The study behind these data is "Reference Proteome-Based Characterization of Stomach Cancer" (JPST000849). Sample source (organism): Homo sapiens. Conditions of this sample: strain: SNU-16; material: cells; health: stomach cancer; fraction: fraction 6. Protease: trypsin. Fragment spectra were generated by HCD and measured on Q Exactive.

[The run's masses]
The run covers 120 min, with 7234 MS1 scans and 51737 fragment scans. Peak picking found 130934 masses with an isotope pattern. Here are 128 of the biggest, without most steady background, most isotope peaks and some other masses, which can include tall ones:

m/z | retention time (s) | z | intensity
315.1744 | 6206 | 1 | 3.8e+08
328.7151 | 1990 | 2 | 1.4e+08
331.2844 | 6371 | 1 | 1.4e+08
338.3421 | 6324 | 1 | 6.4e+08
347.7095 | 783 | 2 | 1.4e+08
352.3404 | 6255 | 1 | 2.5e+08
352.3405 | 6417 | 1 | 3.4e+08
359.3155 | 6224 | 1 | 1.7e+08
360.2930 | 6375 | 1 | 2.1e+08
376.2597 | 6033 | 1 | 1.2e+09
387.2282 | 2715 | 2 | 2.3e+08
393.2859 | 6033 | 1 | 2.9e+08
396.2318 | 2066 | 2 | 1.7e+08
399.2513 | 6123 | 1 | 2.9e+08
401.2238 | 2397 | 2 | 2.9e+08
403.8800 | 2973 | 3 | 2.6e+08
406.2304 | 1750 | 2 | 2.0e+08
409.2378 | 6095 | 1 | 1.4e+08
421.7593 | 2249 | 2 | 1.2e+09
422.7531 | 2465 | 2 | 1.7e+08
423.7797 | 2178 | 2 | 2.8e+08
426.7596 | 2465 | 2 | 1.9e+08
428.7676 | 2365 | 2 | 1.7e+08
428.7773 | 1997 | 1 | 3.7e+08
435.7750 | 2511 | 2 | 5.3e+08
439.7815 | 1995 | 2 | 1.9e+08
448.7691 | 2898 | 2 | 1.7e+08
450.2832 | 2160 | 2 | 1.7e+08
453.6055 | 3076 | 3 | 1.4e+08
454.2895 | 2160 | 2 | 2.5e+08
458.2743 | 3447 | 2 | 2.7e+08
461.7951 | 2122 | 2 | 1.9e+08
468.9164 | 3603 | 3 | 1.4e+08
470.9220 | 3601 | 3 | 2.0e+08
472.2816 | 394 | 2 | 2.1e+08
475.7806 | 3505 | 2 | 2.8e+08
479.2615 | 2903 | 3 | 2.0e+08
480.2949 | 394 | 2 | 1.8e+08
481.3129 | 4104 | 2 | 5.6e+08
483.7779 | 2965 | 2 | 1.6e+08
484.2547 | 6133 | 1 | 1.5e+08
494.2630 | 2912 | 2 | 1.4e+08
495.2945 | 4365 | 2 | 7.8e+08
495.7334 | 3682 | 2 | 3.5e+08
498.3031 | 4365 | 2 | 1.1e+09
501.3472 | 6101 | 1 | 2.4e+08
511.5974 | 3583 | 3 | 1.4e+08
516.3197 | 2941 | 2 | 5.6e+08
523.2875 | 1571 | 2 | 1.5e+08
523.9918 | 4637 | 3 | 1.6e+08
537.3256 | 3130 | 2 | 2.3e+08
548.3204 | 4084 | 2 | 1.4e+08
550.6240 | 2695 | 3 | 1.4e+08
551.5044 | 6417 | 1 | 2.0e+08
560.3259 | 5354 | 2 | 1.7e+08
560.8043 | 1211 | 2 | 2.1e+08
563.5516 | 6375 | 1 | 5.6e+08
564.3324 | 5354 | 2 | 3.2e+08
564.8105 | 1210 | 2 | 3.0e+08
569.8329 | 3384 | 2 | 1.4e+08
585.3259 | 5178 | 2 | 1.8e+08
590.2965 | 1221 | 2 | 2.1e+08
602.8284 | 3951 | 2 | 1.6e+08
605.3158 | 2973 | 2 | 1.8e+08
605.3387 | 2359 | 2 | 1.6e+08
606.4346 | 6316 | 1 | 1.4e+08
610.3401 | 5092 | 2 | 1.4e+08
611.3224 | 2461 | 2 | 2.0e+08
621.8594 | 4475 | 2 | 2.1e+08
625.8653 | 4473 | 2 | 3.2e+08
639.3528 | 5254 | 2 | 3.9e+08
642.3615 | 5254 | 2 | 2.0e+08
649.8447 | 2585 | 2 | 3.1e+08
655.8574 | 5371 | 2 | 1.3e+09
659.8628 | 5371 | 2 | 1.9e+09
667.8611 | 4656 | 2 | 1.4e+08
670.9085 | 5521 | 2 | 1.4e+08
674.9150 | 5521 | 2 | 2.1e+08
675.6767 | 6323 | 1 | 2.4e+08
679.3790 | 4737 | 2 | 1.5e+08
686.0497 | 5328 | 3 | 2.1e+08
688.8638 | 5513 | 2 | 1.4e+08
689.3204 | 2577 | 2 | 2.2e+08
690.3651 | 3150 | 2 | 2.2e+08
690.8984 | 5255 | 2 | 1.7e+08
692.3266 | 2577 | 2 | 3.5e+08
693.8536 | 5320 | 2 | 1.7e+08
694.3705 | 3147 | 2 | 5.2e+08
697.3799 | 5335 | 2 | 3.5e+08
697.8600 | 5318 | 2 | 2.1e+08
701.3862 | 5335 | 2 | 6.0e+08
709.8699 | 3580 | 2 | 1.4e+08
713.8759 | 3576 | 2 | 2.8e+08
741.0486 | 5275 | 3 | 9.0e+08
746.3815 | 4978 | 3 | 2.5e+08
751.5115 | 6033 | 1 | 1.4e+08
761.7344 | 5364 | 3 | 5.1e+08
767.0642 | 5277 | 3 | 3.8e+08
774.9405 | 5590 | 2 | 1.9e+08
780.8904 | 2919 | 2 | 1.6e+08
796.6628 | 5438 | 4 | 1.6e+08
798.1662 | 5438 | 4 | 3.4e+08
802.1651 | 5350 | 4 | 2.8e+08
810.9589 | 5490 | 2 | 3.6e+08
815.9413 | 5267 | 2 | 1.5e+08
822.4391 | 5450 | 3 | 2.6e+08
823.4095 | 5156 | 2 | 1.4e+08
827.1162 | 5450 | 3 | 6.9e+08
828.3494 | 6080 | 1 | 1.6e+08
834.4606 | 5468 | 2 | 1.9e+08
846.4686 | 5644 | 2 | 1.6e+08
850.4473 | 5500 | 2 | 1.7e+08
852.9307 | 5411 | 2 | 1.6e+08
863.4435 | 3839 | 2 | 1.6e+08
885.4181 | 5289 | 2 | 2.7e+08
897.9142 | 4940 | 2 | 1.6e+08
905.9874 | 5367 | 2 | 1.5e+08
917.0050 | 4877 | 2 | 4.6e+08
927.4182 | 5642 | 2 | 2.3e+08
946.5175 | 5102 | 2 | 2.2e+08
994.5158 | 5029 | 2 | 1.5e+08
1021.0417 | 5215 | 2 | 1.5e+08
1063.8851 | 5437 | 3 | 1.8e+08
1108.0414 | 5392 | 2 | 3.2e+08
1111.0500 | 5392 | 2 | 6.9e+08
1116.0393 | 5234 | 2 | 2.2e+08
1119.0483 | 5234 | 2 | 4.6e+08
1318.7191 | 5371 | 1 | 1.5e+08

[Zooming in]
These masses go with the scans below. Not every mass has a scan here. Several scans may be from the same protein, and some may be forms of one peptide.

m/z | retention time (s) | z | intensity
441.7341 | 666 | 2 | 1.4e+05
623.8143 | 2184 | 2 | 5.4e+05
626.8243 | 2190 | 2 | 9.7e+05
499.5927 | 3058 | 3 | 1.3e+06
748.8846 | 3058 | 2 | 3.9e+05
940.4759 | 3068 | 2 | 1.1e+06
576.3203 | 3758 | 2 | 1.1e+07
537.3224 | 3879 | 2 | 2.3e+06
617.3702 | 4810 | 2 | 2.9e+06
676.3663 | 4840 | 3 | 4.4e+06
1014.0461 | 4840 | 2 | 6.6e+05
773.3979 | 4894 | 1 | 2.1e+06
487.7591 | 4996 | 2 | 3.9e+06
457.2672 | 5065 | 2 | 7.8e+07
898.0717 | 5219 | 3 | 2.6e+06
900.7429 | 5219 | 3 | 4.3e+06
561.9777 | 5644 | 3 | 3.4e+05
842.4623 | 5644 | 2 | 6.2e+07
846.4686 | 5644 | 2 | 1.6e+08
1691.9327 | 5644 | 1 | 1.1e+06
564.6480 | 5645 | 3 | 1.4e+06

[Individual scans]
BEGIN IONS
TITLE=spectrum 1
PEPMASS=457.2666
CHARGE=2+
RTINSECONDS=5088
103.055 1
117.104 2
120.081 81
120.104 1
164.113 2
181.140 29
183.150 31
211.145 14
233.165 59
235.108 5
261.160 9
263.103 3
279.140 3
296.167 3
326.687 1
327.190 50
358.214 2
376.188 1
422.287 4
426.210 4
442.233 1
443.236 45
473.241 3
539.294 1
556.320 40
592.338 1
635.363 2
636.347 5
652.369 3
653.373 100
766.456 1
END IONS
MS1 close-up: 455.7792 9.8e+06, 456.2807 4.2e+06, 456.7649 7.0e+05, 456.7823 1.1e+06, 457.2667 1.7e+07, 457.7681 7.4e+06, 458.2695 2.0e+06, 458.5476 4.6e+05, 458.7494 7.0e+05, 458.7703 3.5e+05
Best hit: FLPLFDR[+6.0201]
Confidence in the match: very high, 99%
Ions assigned: y5 (653.373), F immonium (120.081), a2 (233.165), y5^2+ (327.190), y3 (443.236), y4 (556.320), int. LP-CO (183.150), y1 (181.140), int. LP (211.145), b2 (261.160), y5-NH3 (636.347), int. FD-CO (235.108), y3-NH3 (426.210), y2 (296.167), y2-NH3 (279.140), int. FD (263.103), int. PLFD (473.241), y5-H2O (635.363), b3 (358.214), y1-NH3 (164.113), y4-NH3 (539.294), y6 (766.456), int. LFD (376.188)

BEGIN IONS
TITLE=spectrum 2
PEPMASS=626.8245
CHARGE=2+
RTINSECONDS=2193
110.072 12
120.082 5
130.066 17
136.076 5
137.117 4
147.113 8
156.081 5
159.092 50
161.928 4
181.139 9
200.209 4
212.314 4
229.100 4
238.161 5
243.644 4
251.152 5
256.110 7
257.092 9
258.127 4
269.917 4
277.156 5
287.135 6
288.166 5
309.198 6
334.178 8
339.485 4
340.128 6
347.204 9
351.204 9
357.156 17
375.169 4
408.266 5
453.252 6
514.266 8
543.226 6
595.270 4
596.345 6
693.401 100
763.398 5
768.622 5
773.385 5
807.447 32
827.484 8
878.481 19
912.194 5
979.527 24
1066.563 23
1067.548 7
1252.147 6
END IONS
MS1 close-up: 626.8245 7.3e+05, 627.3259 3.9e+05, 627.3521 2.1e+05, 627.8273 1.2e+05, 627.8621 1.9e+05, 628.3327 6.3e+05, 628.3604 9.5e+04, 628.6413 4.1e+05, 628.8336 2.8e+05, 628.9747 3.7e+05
Best hit: WSTANPSTVAGR[+6.0201]
Confidence in the match: very high, 99%
Ions assigned: y7 (693.401), W immonium (159.092), y8 (807.447), y10 (979.527), y11 (1066.563), y9 (878.481), b3-H2O (357.156), y1 (181.139), y7^2+ (347.204), b2-H2O (256.110), y3 (309.198), int. TAN (287.135), b5-NH3 (543.226), y6 (596.345), y4 (408.266), y2 (238.161), b3 (375.169)

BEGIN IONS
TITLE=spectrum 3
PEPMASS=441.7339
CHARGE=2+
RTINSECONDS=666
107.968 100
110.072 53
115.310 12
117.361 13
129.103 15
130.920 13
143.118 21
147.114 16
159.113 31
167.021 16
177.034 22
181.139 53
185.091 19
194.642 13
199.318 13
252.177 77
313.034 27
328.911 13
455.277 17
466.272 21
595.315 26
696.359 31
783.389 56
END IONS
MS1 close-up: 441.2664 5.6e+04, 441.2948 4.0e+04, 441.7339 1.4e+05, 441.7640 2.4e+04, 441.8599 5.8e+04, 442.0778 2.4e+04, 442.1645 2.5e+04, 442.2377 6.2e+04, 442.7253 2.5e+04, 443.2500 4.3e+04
Best hit: VSTEVDAR[+6.0201]
Confidence in the match: high, 90%
Ions assigned: y2 (252.177), y7 (783.389), y1 (181.139), y6 (696.359), a2 (159.113), y5 (595.315), y4 (466.272)

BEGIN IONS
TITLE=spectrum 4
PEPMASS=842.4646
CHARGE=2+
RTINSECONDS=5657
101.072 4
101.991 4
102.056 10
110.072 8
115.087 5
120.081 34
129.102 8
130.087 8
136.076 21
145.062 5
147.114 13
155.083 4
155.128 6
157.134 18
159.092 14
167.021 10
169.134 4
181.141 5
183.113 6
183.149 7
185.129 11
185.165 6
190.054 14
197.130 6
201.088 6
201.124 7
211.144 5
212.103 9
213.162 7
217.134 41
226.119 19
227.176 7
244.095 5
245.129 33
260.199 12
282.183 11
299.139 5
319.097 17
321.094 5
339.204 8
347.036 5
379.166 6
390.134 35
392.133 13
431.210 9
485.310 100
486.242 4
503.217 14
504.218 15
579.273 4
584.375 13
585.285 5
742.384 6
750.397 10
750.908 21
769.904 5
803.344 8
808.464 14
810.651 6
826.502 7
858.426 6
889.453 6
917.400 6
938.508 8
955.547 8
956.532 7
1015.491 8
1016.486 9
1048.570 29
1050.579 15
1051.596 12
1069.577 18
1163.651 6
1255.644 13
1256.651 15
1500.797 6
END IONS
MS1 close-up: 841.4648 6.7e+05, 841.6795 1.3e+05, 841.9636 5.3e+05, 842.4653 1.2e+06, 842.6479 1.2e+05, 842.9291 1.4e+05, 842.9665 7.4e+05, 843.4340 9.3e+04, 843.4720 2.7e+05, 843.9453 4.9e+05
Best hit: ALPFWNEEIVPQIK
Confidence in the match: very high, 99%
Ions assigned: y4 (485.310), F immonium (120.081), y9 (1069.577), a2 (157.134), y10 isotope (1256.651), W immonium (159.092), y10 (1255.644), y1 (147.114), y5 (584.375), y2 (260.199), y9-H2O (1051.596), b2 (185.129), b3 (282.183), y12^2+ (750.397), E immonium (102.056), int. PFW (431.210), y1-H2O (129.102), int. PQI (339.204), y1-NH3 (130.087), y8 (955.547), y8-NH3 (938.508), y7 (826.502), b7 (858.426), Q immonium (101.072)

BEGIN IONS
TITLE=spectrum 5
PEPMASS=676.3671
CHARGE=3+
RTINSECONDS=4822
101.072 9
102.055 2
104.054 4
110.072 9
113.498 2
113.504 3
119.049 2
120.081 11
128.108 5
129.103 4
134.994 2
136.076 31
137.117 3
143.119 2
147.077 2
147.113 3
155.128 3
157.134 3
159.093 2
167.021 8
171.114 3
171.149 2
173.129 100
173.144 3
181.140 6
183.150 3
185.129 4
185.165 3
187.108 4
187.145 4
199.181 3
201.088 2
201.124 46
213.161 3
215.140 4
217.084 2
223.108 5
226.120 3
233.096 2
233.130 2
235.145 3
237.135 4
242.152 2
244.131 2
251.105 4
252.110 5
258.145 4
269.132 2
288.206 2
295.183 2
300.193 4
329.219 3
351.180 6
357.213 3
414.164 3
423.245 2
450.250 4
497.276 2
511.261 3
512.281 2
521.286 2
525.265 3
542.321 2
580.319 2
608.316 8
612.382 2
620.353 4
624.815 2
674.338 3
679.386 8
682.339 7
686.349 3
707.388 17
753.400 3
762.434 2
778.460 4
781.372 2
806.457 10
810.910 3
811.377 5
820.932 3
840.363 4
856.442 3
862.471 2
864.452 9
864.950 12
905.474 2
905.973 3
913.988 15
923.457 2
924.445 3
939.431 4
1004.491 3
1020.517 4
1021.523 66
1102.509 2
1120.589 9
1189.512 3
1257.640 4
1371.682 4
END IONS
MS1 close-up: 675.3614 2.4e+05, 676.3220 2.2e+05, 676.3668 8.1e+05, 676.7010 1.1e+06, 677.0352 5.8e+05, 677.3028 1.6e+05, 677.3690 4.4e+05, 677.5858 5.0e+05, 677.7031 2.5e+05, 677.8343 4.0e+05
Best hit: TVVSGLVNHVPLEQMQNR[+6.0201]
Confidence in the match: very high, 99%
Ions assigned: a2 (173.129), y8 (1021.523), b2 (201.124), y16^2+ (913.988), y15^2+ isotope (864.950), H immonium (110.072), y9 (1120.589), y15^2+ (864.452), Q immonium (101.072), y5 (682.339), y1 (181.140), int. VNH (351.180), y6 (811.377), int. NH (252.110), int. VS (187.108), int. HV (237.135), y11 (1371.682), int. SGL (258.145), b3 (300.193), M immonium (104.054), int. VNHV (450.250), y10 (1257.640), int. GL (171.114), int. LV-CO (185.165), y11^2+ (686.349), int. VSGL (357.213), int. VSG-H2O (226.120), y8^2+ (511.261), y16-NH3^2+ isotope (905.973), y8-NH3 (1004.491), y14^2+ (820.932), int. LV (213.161), int. GL-CO (143.119), y3 (423.245), y16-NH3^2+ (905.474), int. VSG (244.131), E immonium (102.055), y2 (295.183), y4-NH3^2+ (269.132)

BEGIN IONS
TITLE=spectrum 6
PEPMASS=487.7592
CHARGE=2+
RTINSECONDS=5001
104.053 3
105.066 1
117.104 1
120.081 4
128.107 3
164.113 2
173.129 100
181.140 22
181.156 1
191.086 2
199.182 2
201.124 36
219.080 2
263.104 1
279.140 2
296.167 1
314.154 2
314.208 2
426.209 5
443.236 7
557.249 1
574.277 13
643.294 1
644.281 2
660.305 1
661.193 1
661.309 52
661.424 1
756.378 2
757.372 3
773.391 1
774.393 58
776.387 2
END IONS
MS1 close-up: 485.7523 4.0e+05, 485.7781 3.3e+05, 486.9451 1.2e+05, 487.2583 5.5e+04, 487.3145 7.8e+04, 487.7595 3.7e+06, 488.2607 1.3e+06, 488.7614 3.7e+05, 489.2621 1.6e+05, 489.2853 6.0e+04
Best hit: SIISMFDR[+6.0201]
Confidence in the match: very high, 99%
Ions assigned: a2 (173.129), y6 (774.393), y5 (661.309), b2 (201.124), y1 (181.140), y4 (574.277), y3 (443.236), y3-NH3 (426.209), F immonium (120.081), M immonium (104.053), y6-NH3 (757.372), y6-H2O (756.378), int. SM (219.080), y1-NH3 (164.113), y2-NH3 (279.140), y5-NH3 (644.281), b3 (314.208), int. SM-CO (191.086), y5-H2O (643.294), y2 (296.167), y4-NH3 (557.249), int. FD (263.104)

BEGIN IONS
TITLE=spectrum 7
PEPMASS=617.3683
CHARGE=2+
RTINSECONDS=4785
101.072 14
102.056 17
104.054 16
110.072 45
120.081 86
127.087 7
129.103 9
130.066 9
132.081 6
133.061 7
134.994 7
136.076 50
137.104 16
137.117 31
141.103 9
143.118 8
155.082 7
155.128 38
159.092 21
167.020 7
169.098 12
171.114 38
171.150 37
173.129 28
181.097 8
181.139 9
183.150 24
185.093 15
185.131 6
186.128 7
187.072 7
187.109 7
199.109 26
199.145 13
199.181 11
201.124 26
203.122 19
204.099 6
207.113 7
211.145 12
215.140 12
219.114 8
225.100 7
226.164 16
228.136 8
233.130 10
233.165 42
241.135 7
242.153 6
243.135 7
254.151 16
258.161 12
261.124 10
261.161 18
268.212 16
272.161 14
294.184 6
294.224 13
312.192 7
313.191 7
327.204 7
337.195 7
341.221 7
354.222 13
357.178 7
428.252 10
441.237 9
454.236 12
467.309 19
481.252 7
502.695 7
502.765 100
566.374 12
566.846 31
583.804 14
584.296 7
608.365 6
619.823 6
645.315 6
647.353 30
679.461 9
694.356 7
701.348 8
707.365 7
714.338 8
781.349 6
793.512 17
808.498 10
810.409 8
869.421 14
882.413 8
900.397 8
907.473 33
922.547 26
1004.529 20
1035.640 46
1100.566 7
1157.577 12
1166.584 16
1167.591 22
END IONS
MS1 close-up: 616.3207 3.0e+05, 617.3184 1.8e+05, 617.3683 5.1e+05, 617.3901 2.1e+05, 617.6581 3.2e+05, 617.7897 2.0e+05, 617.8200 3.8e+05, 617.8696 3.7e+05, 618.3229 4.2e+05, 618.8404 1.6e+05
Best hit: TPLENLVLQAK[+8.0142]
Confidence in the match: very high, 99%
Ions assigned: y9 (1035.640), a2 (171.114), y1 (155.128), y10^2+ (566.846), y1-H2O (137.117), b2 (199.109), y8 (922.547), y4 (467.309), E immonium (102.056), y7 (793.512), y2 (226.164), Q immonium (101.072), y3 (354.222), y5 (566.374), y6 (679.461), b4 (441.237), b2-H2O (181.097), int. LEN (357.178), b3 (312.192), y3-NH3 (337.195), int. VLQ (341.221), int. NLV (327.204), int. LQA (313.191), b3-H2O (294.184), precursor-H2O^2+ (608.365)

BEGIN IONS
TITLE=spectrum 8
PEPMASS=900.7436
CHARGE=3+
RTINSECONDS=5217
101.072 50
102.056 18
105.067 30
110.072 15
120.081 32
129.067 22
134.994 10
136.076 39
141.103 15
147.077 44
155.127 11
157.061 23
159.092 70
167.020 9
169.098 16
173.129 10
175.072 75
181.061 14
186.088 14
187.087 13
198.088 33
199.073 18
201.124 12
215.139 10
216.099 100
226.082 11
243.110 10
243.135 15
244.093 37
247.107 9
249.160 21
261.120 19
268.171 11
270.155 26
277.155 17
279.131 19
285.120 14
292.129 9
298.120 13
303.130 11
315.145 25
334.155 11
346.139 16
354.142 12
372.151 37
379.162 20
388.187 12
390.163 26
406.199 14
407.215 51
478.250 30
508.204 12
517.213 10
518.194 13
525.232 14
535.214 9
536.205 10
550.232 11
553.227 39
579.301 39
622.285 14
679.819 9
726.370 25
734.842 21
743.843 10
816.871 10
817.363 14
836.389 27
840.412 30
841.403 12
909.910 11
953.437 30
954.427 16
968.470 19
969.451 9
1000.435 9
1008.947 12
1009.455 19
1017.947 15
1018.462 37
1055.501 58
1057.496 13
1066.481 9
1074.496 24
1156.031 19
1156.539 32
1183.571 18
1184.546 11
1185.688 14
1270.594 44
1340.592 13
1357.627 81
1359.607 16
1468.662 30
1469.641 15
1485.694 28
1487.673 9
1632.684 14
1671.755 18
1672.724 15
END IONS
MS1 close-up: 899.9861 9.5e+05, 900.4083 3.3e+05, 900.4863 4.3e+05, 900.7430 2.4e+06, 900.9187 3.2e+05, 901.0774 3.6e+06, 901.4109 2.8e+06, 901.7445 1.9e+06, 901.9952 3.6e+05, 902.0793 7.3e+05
Best hit: SSSQYIESFWQSSQSQNFTAHDK[+8.0142]
Confidence in the match: very high, 99%
Ions assigned: int. SQ (216.099), y12 (1357.627), b2 (175.072), W immonium (159.092), y9 (1055.501), y3 (407.215), Q immonium (101.072), a2 (147.077), y11 (1270.594), y5 (579.301), Y immonium (136.076), b5 (553.227), b3-H2O (244.093), b4-H2O (372.151), int. SQ-H2O (198.088), y19^2+ isotope (1156.539), F immonium (120.081), y4 (478.250), y16^2+ (953.437), y13-NH3 (1468.662), y7 (840.412), y13 (1485.694), y14^2+ (836.389), b4 (390.163), y2 (270.155), y6 (726.370), int. WQ (315.145), y18^2+ (1074.496), b2-H2O (157.061), y13-NH3^2+ (734.842), int. YI-CO (249.160), int. SQY (379.162), y19^2+ (1156.031), y17-NH3^2+ (1009.455), y8 (968.470), y14 (1671.755), y10 (1183.571), E immonium (102.056), int. YI (277.155), H immonium (110.072), y17^2+ (1017.947), int. IE (243.135), int. YIE (406.199), a5 (525.232), int. SSQ-H2O (285.120), y12-NH3 (1340.592), y17-H2O^2+ (1008.947), int. YIE-H2O (388.187), int. SSQ (303.130), int. ESFW (550.232), y15^2+ (909.910), int. FW (334.155), y1 (155.127), int. QN (243.110), int. IE-CO (215.139), b5-NH3 (536.205), int. QY (292.129), b5-H2O (535.214)

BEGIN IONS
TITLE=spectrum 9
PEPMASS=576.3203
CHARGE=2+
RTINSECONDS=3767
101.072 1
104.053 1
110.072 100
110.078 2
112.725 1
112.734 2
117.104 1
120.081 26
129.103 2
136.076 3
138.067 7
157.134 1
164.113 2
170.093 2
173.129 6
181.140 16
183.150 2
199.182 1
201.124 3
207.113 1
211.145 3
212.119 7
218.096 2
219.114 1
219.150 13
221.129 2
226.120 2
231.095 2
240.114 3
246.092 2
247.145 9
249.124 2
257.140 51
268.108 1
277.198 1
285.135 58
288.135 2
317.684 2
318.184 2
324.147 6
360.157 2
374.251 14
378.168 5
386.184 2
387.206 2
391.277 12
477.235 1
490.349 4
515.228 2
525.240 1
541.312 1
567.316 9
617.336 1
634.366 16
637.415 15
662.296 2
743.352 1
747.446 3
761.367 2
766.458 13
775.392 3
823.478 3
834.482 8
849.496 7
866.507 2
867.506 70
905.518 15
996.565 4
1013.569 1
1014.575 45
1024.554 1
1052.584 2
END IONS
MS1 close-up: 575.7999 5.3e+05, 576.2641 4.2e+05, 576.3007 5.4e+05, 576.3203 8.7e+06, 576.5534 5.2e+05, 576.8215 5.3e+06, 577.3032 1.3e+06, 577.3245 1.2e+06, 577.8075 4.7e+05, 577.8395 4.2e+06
Best hit: HFTEFVPLR[+6.0201]
Confidence in the match: very high, 99%
Ions assigned: H immonium (110.072), y7 (867.506), b2 (285.135), a2 (257.140), y8 (1014.575), F immonium (120.081), y1 (181.140), y5 (637.415), y3-NH3 (374.251), y6 (766.458), int. FV-CO (219.150), y3 (391.277), precursor-H2O^2+ (567.316), int. FV (247.145), y7-H2O (849.496), int. FTE (378.168), y4 (490.349), y8-H2O (996.565), int. PL (211.145), b3 (386.184), b6 (761.367), b4 (515.228), int. PL-CO (183.150), b5 (662.296), int. FT (249.124), int. FT-CO (221.129), y1-NH3 (164.113), int. FTE-H2O (360.157), int. TEFV (477.235), b6-H2O (743.352), y2-NH3 (277.198), int. FTEF (525.240)

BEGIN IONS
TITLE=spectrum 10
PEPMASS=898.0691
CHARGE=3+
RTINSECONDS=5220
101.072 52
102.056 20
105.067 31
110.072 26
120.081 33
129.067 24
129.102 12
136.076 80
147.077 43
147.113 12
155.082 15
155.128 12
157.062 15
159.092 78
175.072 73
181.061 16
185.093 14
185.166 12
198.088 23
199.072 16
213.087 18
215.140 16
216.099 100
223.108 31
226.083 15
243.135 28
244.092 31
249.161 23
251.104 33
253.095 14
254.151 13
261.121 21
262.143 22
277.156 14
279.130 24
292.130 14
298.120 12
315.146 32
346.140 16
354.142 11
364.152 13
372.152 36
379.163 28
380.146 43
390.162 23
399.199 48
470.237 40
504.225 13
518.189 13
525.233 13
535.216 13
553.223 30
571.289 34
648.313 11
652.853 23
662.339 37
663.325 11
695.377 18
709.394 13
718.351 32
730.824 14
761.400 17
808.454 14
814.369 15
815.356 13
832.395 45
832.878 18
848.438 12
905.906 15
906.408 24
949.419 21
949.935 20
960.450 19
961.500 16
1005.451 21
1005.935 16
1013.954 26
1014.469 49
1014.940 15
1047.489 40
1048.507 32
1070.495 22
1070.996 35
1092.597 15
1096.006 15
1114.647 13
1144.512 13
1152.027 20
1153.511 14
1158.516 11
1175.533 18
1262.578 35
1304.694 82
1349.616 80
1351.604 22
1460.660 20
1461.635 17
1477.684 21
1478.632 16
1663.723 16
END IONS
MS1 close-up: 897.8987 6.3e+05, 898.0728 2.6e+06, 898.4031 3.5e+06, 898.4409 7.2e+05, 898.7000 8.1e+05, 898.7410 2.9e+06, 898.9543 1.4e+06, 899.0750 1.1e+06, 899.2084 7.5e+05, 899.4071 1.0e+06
Compared with scan 8, the neutral mass is about 8.02 Da lighter. Recurring here: scan 8's b2, b4 and b5. Moved by the same mass: scan 8's y3 to 399.199, y4 to 470.237, y5 to 571.289, y6 to 718.351, y7 to 832.395.
Best hit: SSSQYIESFWQSSQSQNFTAHDK
Confidence in the match: very high, 99%
Ions assigned: int. SQ (216.099), y12 (1349.616), Y immonium (136.076), W immonium (159.092), b2 (175.072), Q immonium (101.072), y3 (399.199), y7 (832.395), a2 (147.077), y4 (470.237), y9 (1047.489), b4-H2O (372.152), y11 (1262.578), y18^2+ isotope (1070.996), y5 (571.289), F immonium (120.081), y6 (718.351), int. WQ (315.146), b3-H2O (244.092), b5 (553.223), int. IE (243.135), int. SQY (379.163), y17^2+ (1013.954), H immonium (110.072), y15^2+ isotope (906.408), int. SQ-H2O (198.088), int. YI-CO (249.161), b4 (390.162), y18^2+ (1070.495), y2 (262.143), y13 (1477.684), y16^2+ (949.419), y17-NH3^2+ (1005.451), y19^2+ (1152.027), y13-NH3 (1460.660), E immonium (102.056), y8 (960.450), y10 (1175.533), y14 (1663.723), int. ESF-H2O (346.140), int. IE-CO (215.140), b2-H2O (157.062), y15^2+ (905.906), y7-H2O (814.369), int. QY (292.130), int. YI (277.156), int. HD (253.095), y13-NH3^2+ (730.824), b5-H2O (535.216), int. ESF (364.152), a5 (525.233), y7-NH3 (815.356), y1 (147.113), y1-H2O (129.102), y10-NH3 (1158.516)

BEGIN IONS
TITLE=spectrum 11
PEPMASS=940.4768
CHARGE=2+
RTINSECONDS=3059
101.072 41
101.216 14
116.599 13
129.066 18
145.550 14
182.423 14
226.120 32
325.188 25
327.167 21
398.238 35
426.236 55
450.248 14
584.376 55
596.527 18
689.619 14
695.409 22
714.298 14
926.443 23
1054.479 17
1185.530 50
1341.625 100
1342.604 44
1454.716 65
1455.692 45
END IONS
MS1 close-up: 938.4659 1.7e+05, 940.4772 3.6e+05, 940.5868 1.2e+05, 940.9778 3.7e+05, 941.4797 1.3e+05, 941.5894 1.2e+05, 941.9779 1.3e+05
Best hit: TPQVIGVMQSQNSSAGNR[+6.0201]
Confidence in the match: high, 90%
Ions assigned: y13 (1341.625), y14 (1454.716), b4 (426.236), y11 (1185.530), Q immonium (101.072), a4 (398.238), int. PQ (226.120), int. PQV (325.188), y9 (926.443), b7 (695.409), b3 (327.167), int. AG (129.066)

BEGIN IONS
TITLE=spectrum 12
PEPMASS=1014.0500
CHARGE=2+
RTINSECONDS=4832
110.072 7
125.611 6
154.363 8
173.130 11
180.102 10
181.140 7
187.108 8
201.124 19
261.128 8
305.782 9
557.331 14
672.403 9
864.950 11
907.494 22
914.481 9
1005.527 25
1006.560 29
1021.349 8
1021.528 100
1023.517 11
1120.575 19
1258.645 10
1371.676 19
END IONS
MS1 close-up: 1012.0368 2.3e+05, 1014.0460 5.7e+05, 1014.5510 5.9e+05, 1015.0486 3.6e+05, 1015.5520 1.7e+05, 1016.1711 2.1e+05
The same neutral mass as scan 5, at another charge and at about the same time. Recurring here: that scan's b2, y1, y8, y9 and y11.
Best hit: TVVSGLVNHVPLEQMQNR[+6.0201]
Confidence in the match: high, 90%
Ions assigned: y8 (1021.528), b10 (1006.560), precursor-NH3^2+ (1005.527), b9 (907.494), y11 (1371.676), y9 (1120.575), b2 (201.124), b6 (557.331), a2 (173.130), int. VS (187.108), y1 (181.140), H immonium (110.072)

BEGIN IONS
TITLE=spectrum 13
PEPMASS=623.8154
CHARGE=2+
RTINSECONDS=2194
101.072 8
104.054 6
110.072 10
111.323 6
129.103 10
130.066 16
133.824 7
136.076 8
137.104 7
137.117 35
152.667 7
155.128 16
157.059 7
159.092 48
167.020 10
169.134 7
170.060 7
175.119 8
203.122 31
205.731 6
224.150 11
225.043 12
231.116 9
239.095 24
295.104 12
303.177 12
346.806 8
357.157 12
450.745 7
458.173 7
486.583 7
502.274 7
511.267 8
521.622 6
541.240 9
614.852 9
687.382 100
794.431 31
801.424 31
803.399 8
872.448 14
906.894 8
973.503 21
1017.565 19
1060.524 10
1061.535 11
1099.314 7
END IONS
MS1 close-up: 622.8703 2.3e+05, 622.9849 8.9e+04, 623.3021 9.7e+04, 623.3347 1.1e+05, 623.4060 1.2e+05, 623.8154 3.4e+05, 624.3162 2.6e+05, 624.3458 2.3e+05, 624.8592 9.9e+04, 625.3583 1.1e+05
Relative to scan 2, this peptide measures about 6.02 Da lighter. Shifted by that mass: that scan's y1 to 175.119, y3 to 303.177, y7 to 687.382, y8 to 801.424, y9 to 872.448.
Best hit: WSTANPSTVAGR
Confidence in the match: very high, 99%
Ions assigned: y7 (687.382), W immonium (159.092), y8 (801.424), y10 (973.503), y9 (872.448), b3-H2O (357.157), y3 (303.177), y11 isotope (1061.535), y11 (1060.524), y1 (175.119)

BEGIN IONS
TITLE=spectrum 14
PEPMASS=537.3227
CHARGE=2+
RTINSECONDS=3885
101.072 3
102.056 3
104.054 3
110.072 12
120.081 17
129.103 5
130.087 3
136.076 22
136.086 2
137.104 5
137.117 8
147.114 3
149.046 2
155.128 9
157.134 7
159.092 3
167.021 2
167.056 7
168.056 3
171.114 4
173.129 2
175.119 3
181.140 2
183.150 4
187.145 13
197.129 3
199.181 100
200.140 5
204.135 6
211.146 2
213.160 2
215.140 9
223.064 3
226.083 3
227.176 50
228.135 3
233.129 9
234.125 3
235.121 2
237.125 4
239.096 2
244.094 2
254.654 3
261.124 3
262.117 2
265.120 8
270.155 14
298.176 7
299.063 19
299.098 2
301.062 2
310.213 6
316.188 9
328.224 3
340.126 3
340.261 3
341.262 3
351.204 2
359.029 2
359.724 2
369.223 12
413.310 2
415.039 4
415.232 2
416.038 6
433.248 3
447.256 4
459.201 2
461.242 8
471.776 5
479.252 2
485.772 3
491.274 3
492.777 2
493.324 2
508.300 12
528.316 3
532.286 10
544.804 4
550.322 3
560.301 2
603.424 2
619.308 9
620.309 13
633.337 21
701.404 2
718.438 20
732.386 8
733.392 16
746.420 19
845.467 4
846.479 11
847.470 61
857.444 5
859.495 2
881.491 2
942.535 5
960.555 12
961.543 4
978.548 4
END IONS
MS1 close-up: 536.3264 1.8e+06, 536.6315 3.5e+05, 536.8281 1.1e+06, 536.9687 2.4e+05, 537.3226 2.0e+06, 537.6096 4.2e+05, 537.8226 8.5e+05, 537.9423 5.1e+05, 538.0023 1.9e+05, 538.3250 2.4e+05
Best hit: ILTLTYVDK[+8.0142]
Confidence in the match: very high, 99%
Ions assigned: a2 (199.181), y7 (847.470), b2 (227.176), Y immonium (136.076), y5 (633.337), y6 (746.420), y2 (270.155), int. LT-CO (187.145), y3 (369.223), y8 (960.555), y4 (532.286), int. LT (215.140), int. TLT (316.188), y1 (155.128), y1-H2O (137.117), int. TY (265.120), int. TLT-H2O (298.176), b3-H2O (310.213), y8-H2O^2+ (471.776), y8-H2O (942.535), int. TY-CO (237.125), b3 (328.224), precursor-H2O^2+ (528.316), int. LT-H2O (197.129), y7-H2O^2+ (415.232), int. TLTY (479.252)

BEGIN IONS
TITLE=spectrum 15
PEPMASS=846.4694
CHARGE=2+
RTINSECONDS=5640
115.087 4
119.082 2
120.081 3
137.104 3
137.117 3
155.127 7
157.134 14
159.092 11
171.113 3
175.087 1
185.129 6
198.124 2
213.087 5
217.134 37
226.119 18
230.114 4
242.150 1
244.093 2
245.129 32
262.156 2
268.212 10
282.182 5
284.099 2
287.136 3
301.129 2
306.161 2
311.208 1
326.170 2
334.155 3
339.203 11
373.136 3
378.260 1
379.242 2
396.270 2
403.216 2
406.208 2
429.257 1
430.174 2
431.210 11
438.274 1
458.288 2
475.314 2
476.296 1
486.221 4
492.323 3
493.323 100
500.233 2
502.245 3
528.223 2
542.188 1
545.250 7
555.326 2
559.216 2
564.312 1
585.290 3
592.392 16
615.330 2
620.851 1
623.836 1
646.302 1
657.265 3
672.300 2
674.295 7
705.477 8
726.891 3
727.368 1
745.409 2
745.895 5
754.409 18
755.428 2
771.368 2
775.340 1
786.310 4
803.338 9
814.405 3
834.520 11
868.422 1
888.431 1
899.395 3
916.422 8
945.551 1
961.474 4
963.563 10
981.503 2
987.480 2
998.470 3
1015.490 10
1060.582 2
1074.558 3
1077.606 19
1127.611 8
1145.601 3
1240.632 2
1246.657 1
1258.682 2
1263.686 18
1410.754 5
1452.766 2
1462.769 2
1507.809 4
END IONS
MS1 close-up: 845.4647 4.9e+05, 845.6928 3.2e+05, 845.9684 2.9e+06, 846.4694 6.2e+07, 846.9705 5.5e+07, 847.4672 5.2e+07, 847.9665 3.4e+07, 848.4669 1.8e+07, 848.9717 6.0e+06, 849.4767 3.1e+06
Compared with scan 4, the neutral mass is about 8.01 Da heavier. The peaks in common include scan 4's b2 and b3. Shifted by that mass: that scan's y1 to 155.127, y2 to 268.212, y4 to 493.323, y5 to 592.392, y7 to 834.520.
Best hit: ALPFWNEEIVPQIK[+8.0142]
Confidence in the match: very high, 99%
Ions assigned: y4 (493.323), int. PF-CO (217.134), int. PF (245.129), y9 (1077.606), y12^2+ (754.409), int. PQ (226.119), y10 (1263.686), y5 (592.392), a2 (157.134), y7 (834.520), W immonium (159.092), int. PFW (431.210), int. PQI (339.203), y2 (268.212), y8 (963.563), int. PFWNEE (803.338), y6 (705.477), y1 (155.127), int. PFWN (545.250), int. PFWNE (674.295), b2 (185.129), y11 (1410.754), b3 (282.182), y12-NH3^2+ (745.895), y12 (1507.809), int. NEEI (486.221), F immonium (120.081), int. NEE (373.136), y1-H2O (137.117), int. FW (334.155), y3 (396.270), int. WN (301.129), int. WNE (430.174), y3-NH3 (379.242), int. FW-CO (306.161), b5 (615.330), int. WNEE (559.216), y4-H2O (475.314), int. NE (244.093), y9-NH3 (1060.582), int. PQ-CO (198.124), y12-H2O^2+ (745.409), y4-NH3 (476.296), y10-NH3 (1246.657), y10-NH3^2+ (623.836), int. QI (242.150), y8-H2O (945.551), y3-H2O (378.260), int. IVPQ (438.274)

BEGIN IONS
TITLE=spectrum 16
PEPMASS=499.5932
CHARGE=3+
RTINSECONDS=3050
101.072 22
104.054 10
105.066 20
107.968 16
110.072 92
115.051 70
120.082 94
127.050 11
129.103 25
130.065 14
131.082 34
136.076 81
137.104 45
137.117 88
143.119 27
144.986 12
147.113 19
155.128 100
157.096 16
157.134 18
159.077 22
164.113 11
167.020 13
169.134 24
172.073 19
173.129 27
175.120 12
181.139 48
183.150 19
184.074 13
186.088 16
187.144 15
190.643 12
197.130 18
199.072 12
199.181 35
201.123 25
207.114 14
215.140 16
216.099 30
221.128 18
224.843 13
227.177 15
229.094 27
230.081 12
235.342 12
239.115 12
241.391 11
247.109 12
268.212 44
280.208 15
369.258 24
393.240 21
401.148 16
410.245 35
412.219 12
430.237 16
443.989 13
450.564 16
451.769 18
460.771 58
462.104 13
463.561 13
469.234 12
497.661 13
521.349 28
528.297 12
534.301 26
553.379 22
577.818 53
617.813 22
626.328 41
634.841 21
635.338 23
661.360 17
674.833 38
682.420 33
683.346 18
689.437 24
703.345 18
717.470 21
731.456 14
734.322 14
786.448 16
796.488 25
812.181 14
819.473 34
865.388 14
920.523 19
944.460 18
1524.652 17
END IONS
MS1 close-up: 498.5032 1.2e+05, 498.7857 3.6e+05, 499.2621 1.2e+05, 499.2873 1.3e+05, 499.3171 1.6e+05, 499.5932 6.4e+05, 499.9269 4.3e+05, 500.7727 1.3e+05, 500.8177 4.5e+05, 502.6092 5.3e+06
Best hit: GGNNSFTHEALTLK[+8.0142]
Confidence in the match: very high, 99%
Ions assigned: y1 (155.128), F immonium (120.082), H immonium (110.072), y1-H2O (137.117), b2 (115.051), y8^2+ (460.771), y10^2+ (577.818), y2 (268.212), y11-NH3^2+ (626.328), y7^2+ (410.245), y7 (819.473), y6 (682.420), b3 (229.094), y9^2+ (534.301), y3 (369.258), y11^2+ isotope (635.338), y5 (553.379), y11^2+ (634.841), y8 (920.523), y12-NH3^2+ (683.346), y8-H2O^2+ (451.769)

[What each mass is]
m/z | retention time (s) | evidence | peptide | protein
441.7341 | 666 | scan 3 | VSTEVDAR[+6.0201] | TALDO1
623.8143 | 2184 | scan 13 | WSTANPSTVAGR | CLASP2
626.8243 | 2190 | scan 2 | WSTANPSTVAGR[+6.0201] | CLASP2
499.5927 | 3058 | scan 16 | GGNNSFTHEALTLK[+8.0142] | SRPRA
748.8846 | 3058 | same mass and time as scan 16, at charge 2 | GGNNSFTHEALTLK[+8.0142] | SRPRA
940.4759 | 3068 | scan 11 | TPQVIGVMQSQNSSAGNR[+6.0201] | CPSF4
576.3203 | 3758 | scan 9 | HFTEFVPLR[+6.0201] | ATP6V1A
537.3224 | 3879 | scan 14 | ILTLTYVDK[+8.0142] | SRPRA
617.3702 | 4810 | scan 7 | TPLENLVLQAK[+8.0142] | DHX30
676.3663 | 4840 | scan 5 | TVVSGLVNHVPLEQMQNR[+6.0201] | AIMP1
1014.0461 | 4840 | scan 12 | TVVSGLVNHVPLEQMQNR[+6.0201] | AIMP1
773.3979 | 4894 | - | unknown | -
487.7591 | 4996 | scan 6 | SIISMFDR[+6.0201] | PDCD6
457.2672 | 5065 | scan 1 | FLPLFDR[+6.0201] | HSPE1
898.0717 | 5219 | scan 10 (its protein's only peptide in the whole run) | SSSQYIESFWQSSQSQNFTAHDK | TOR1AIP1 (rests on one peptide)
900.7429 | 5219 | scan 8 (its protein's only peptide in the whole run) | SSSQYIESFWQSSQSQNFTAHDK[+8.0142] | TOR1AIP1 (rests on one peptide)
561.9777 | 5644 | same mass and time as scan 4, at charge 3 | ALPFWNEEIVPQIK | PGAM1 (or a close relative)
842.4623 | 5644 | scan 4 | ALPFWNEEIVPQIK | PGAM1 (or a close relative)
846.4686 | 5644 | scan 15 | ALPFWNEEIVPQIK[+8.0142] | PGAM1 (or a close relative)
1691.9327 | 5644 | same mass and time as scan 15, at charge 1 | ALPFWNEEIVPQIK[+8.0142] | PGAM1 (or a close relative)
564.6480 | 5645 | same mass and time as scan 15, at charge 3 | ALPFWNEEIVPQIK[+8.0142] | PGAM1 (or a close relative)

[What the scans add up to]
- Scans 14 and 16: 2 peptides of Signal recognition particle receptor subunit alpha (SRPRA, P08240). These scans cover residues 42-55 and 73-81 of its 638 residues.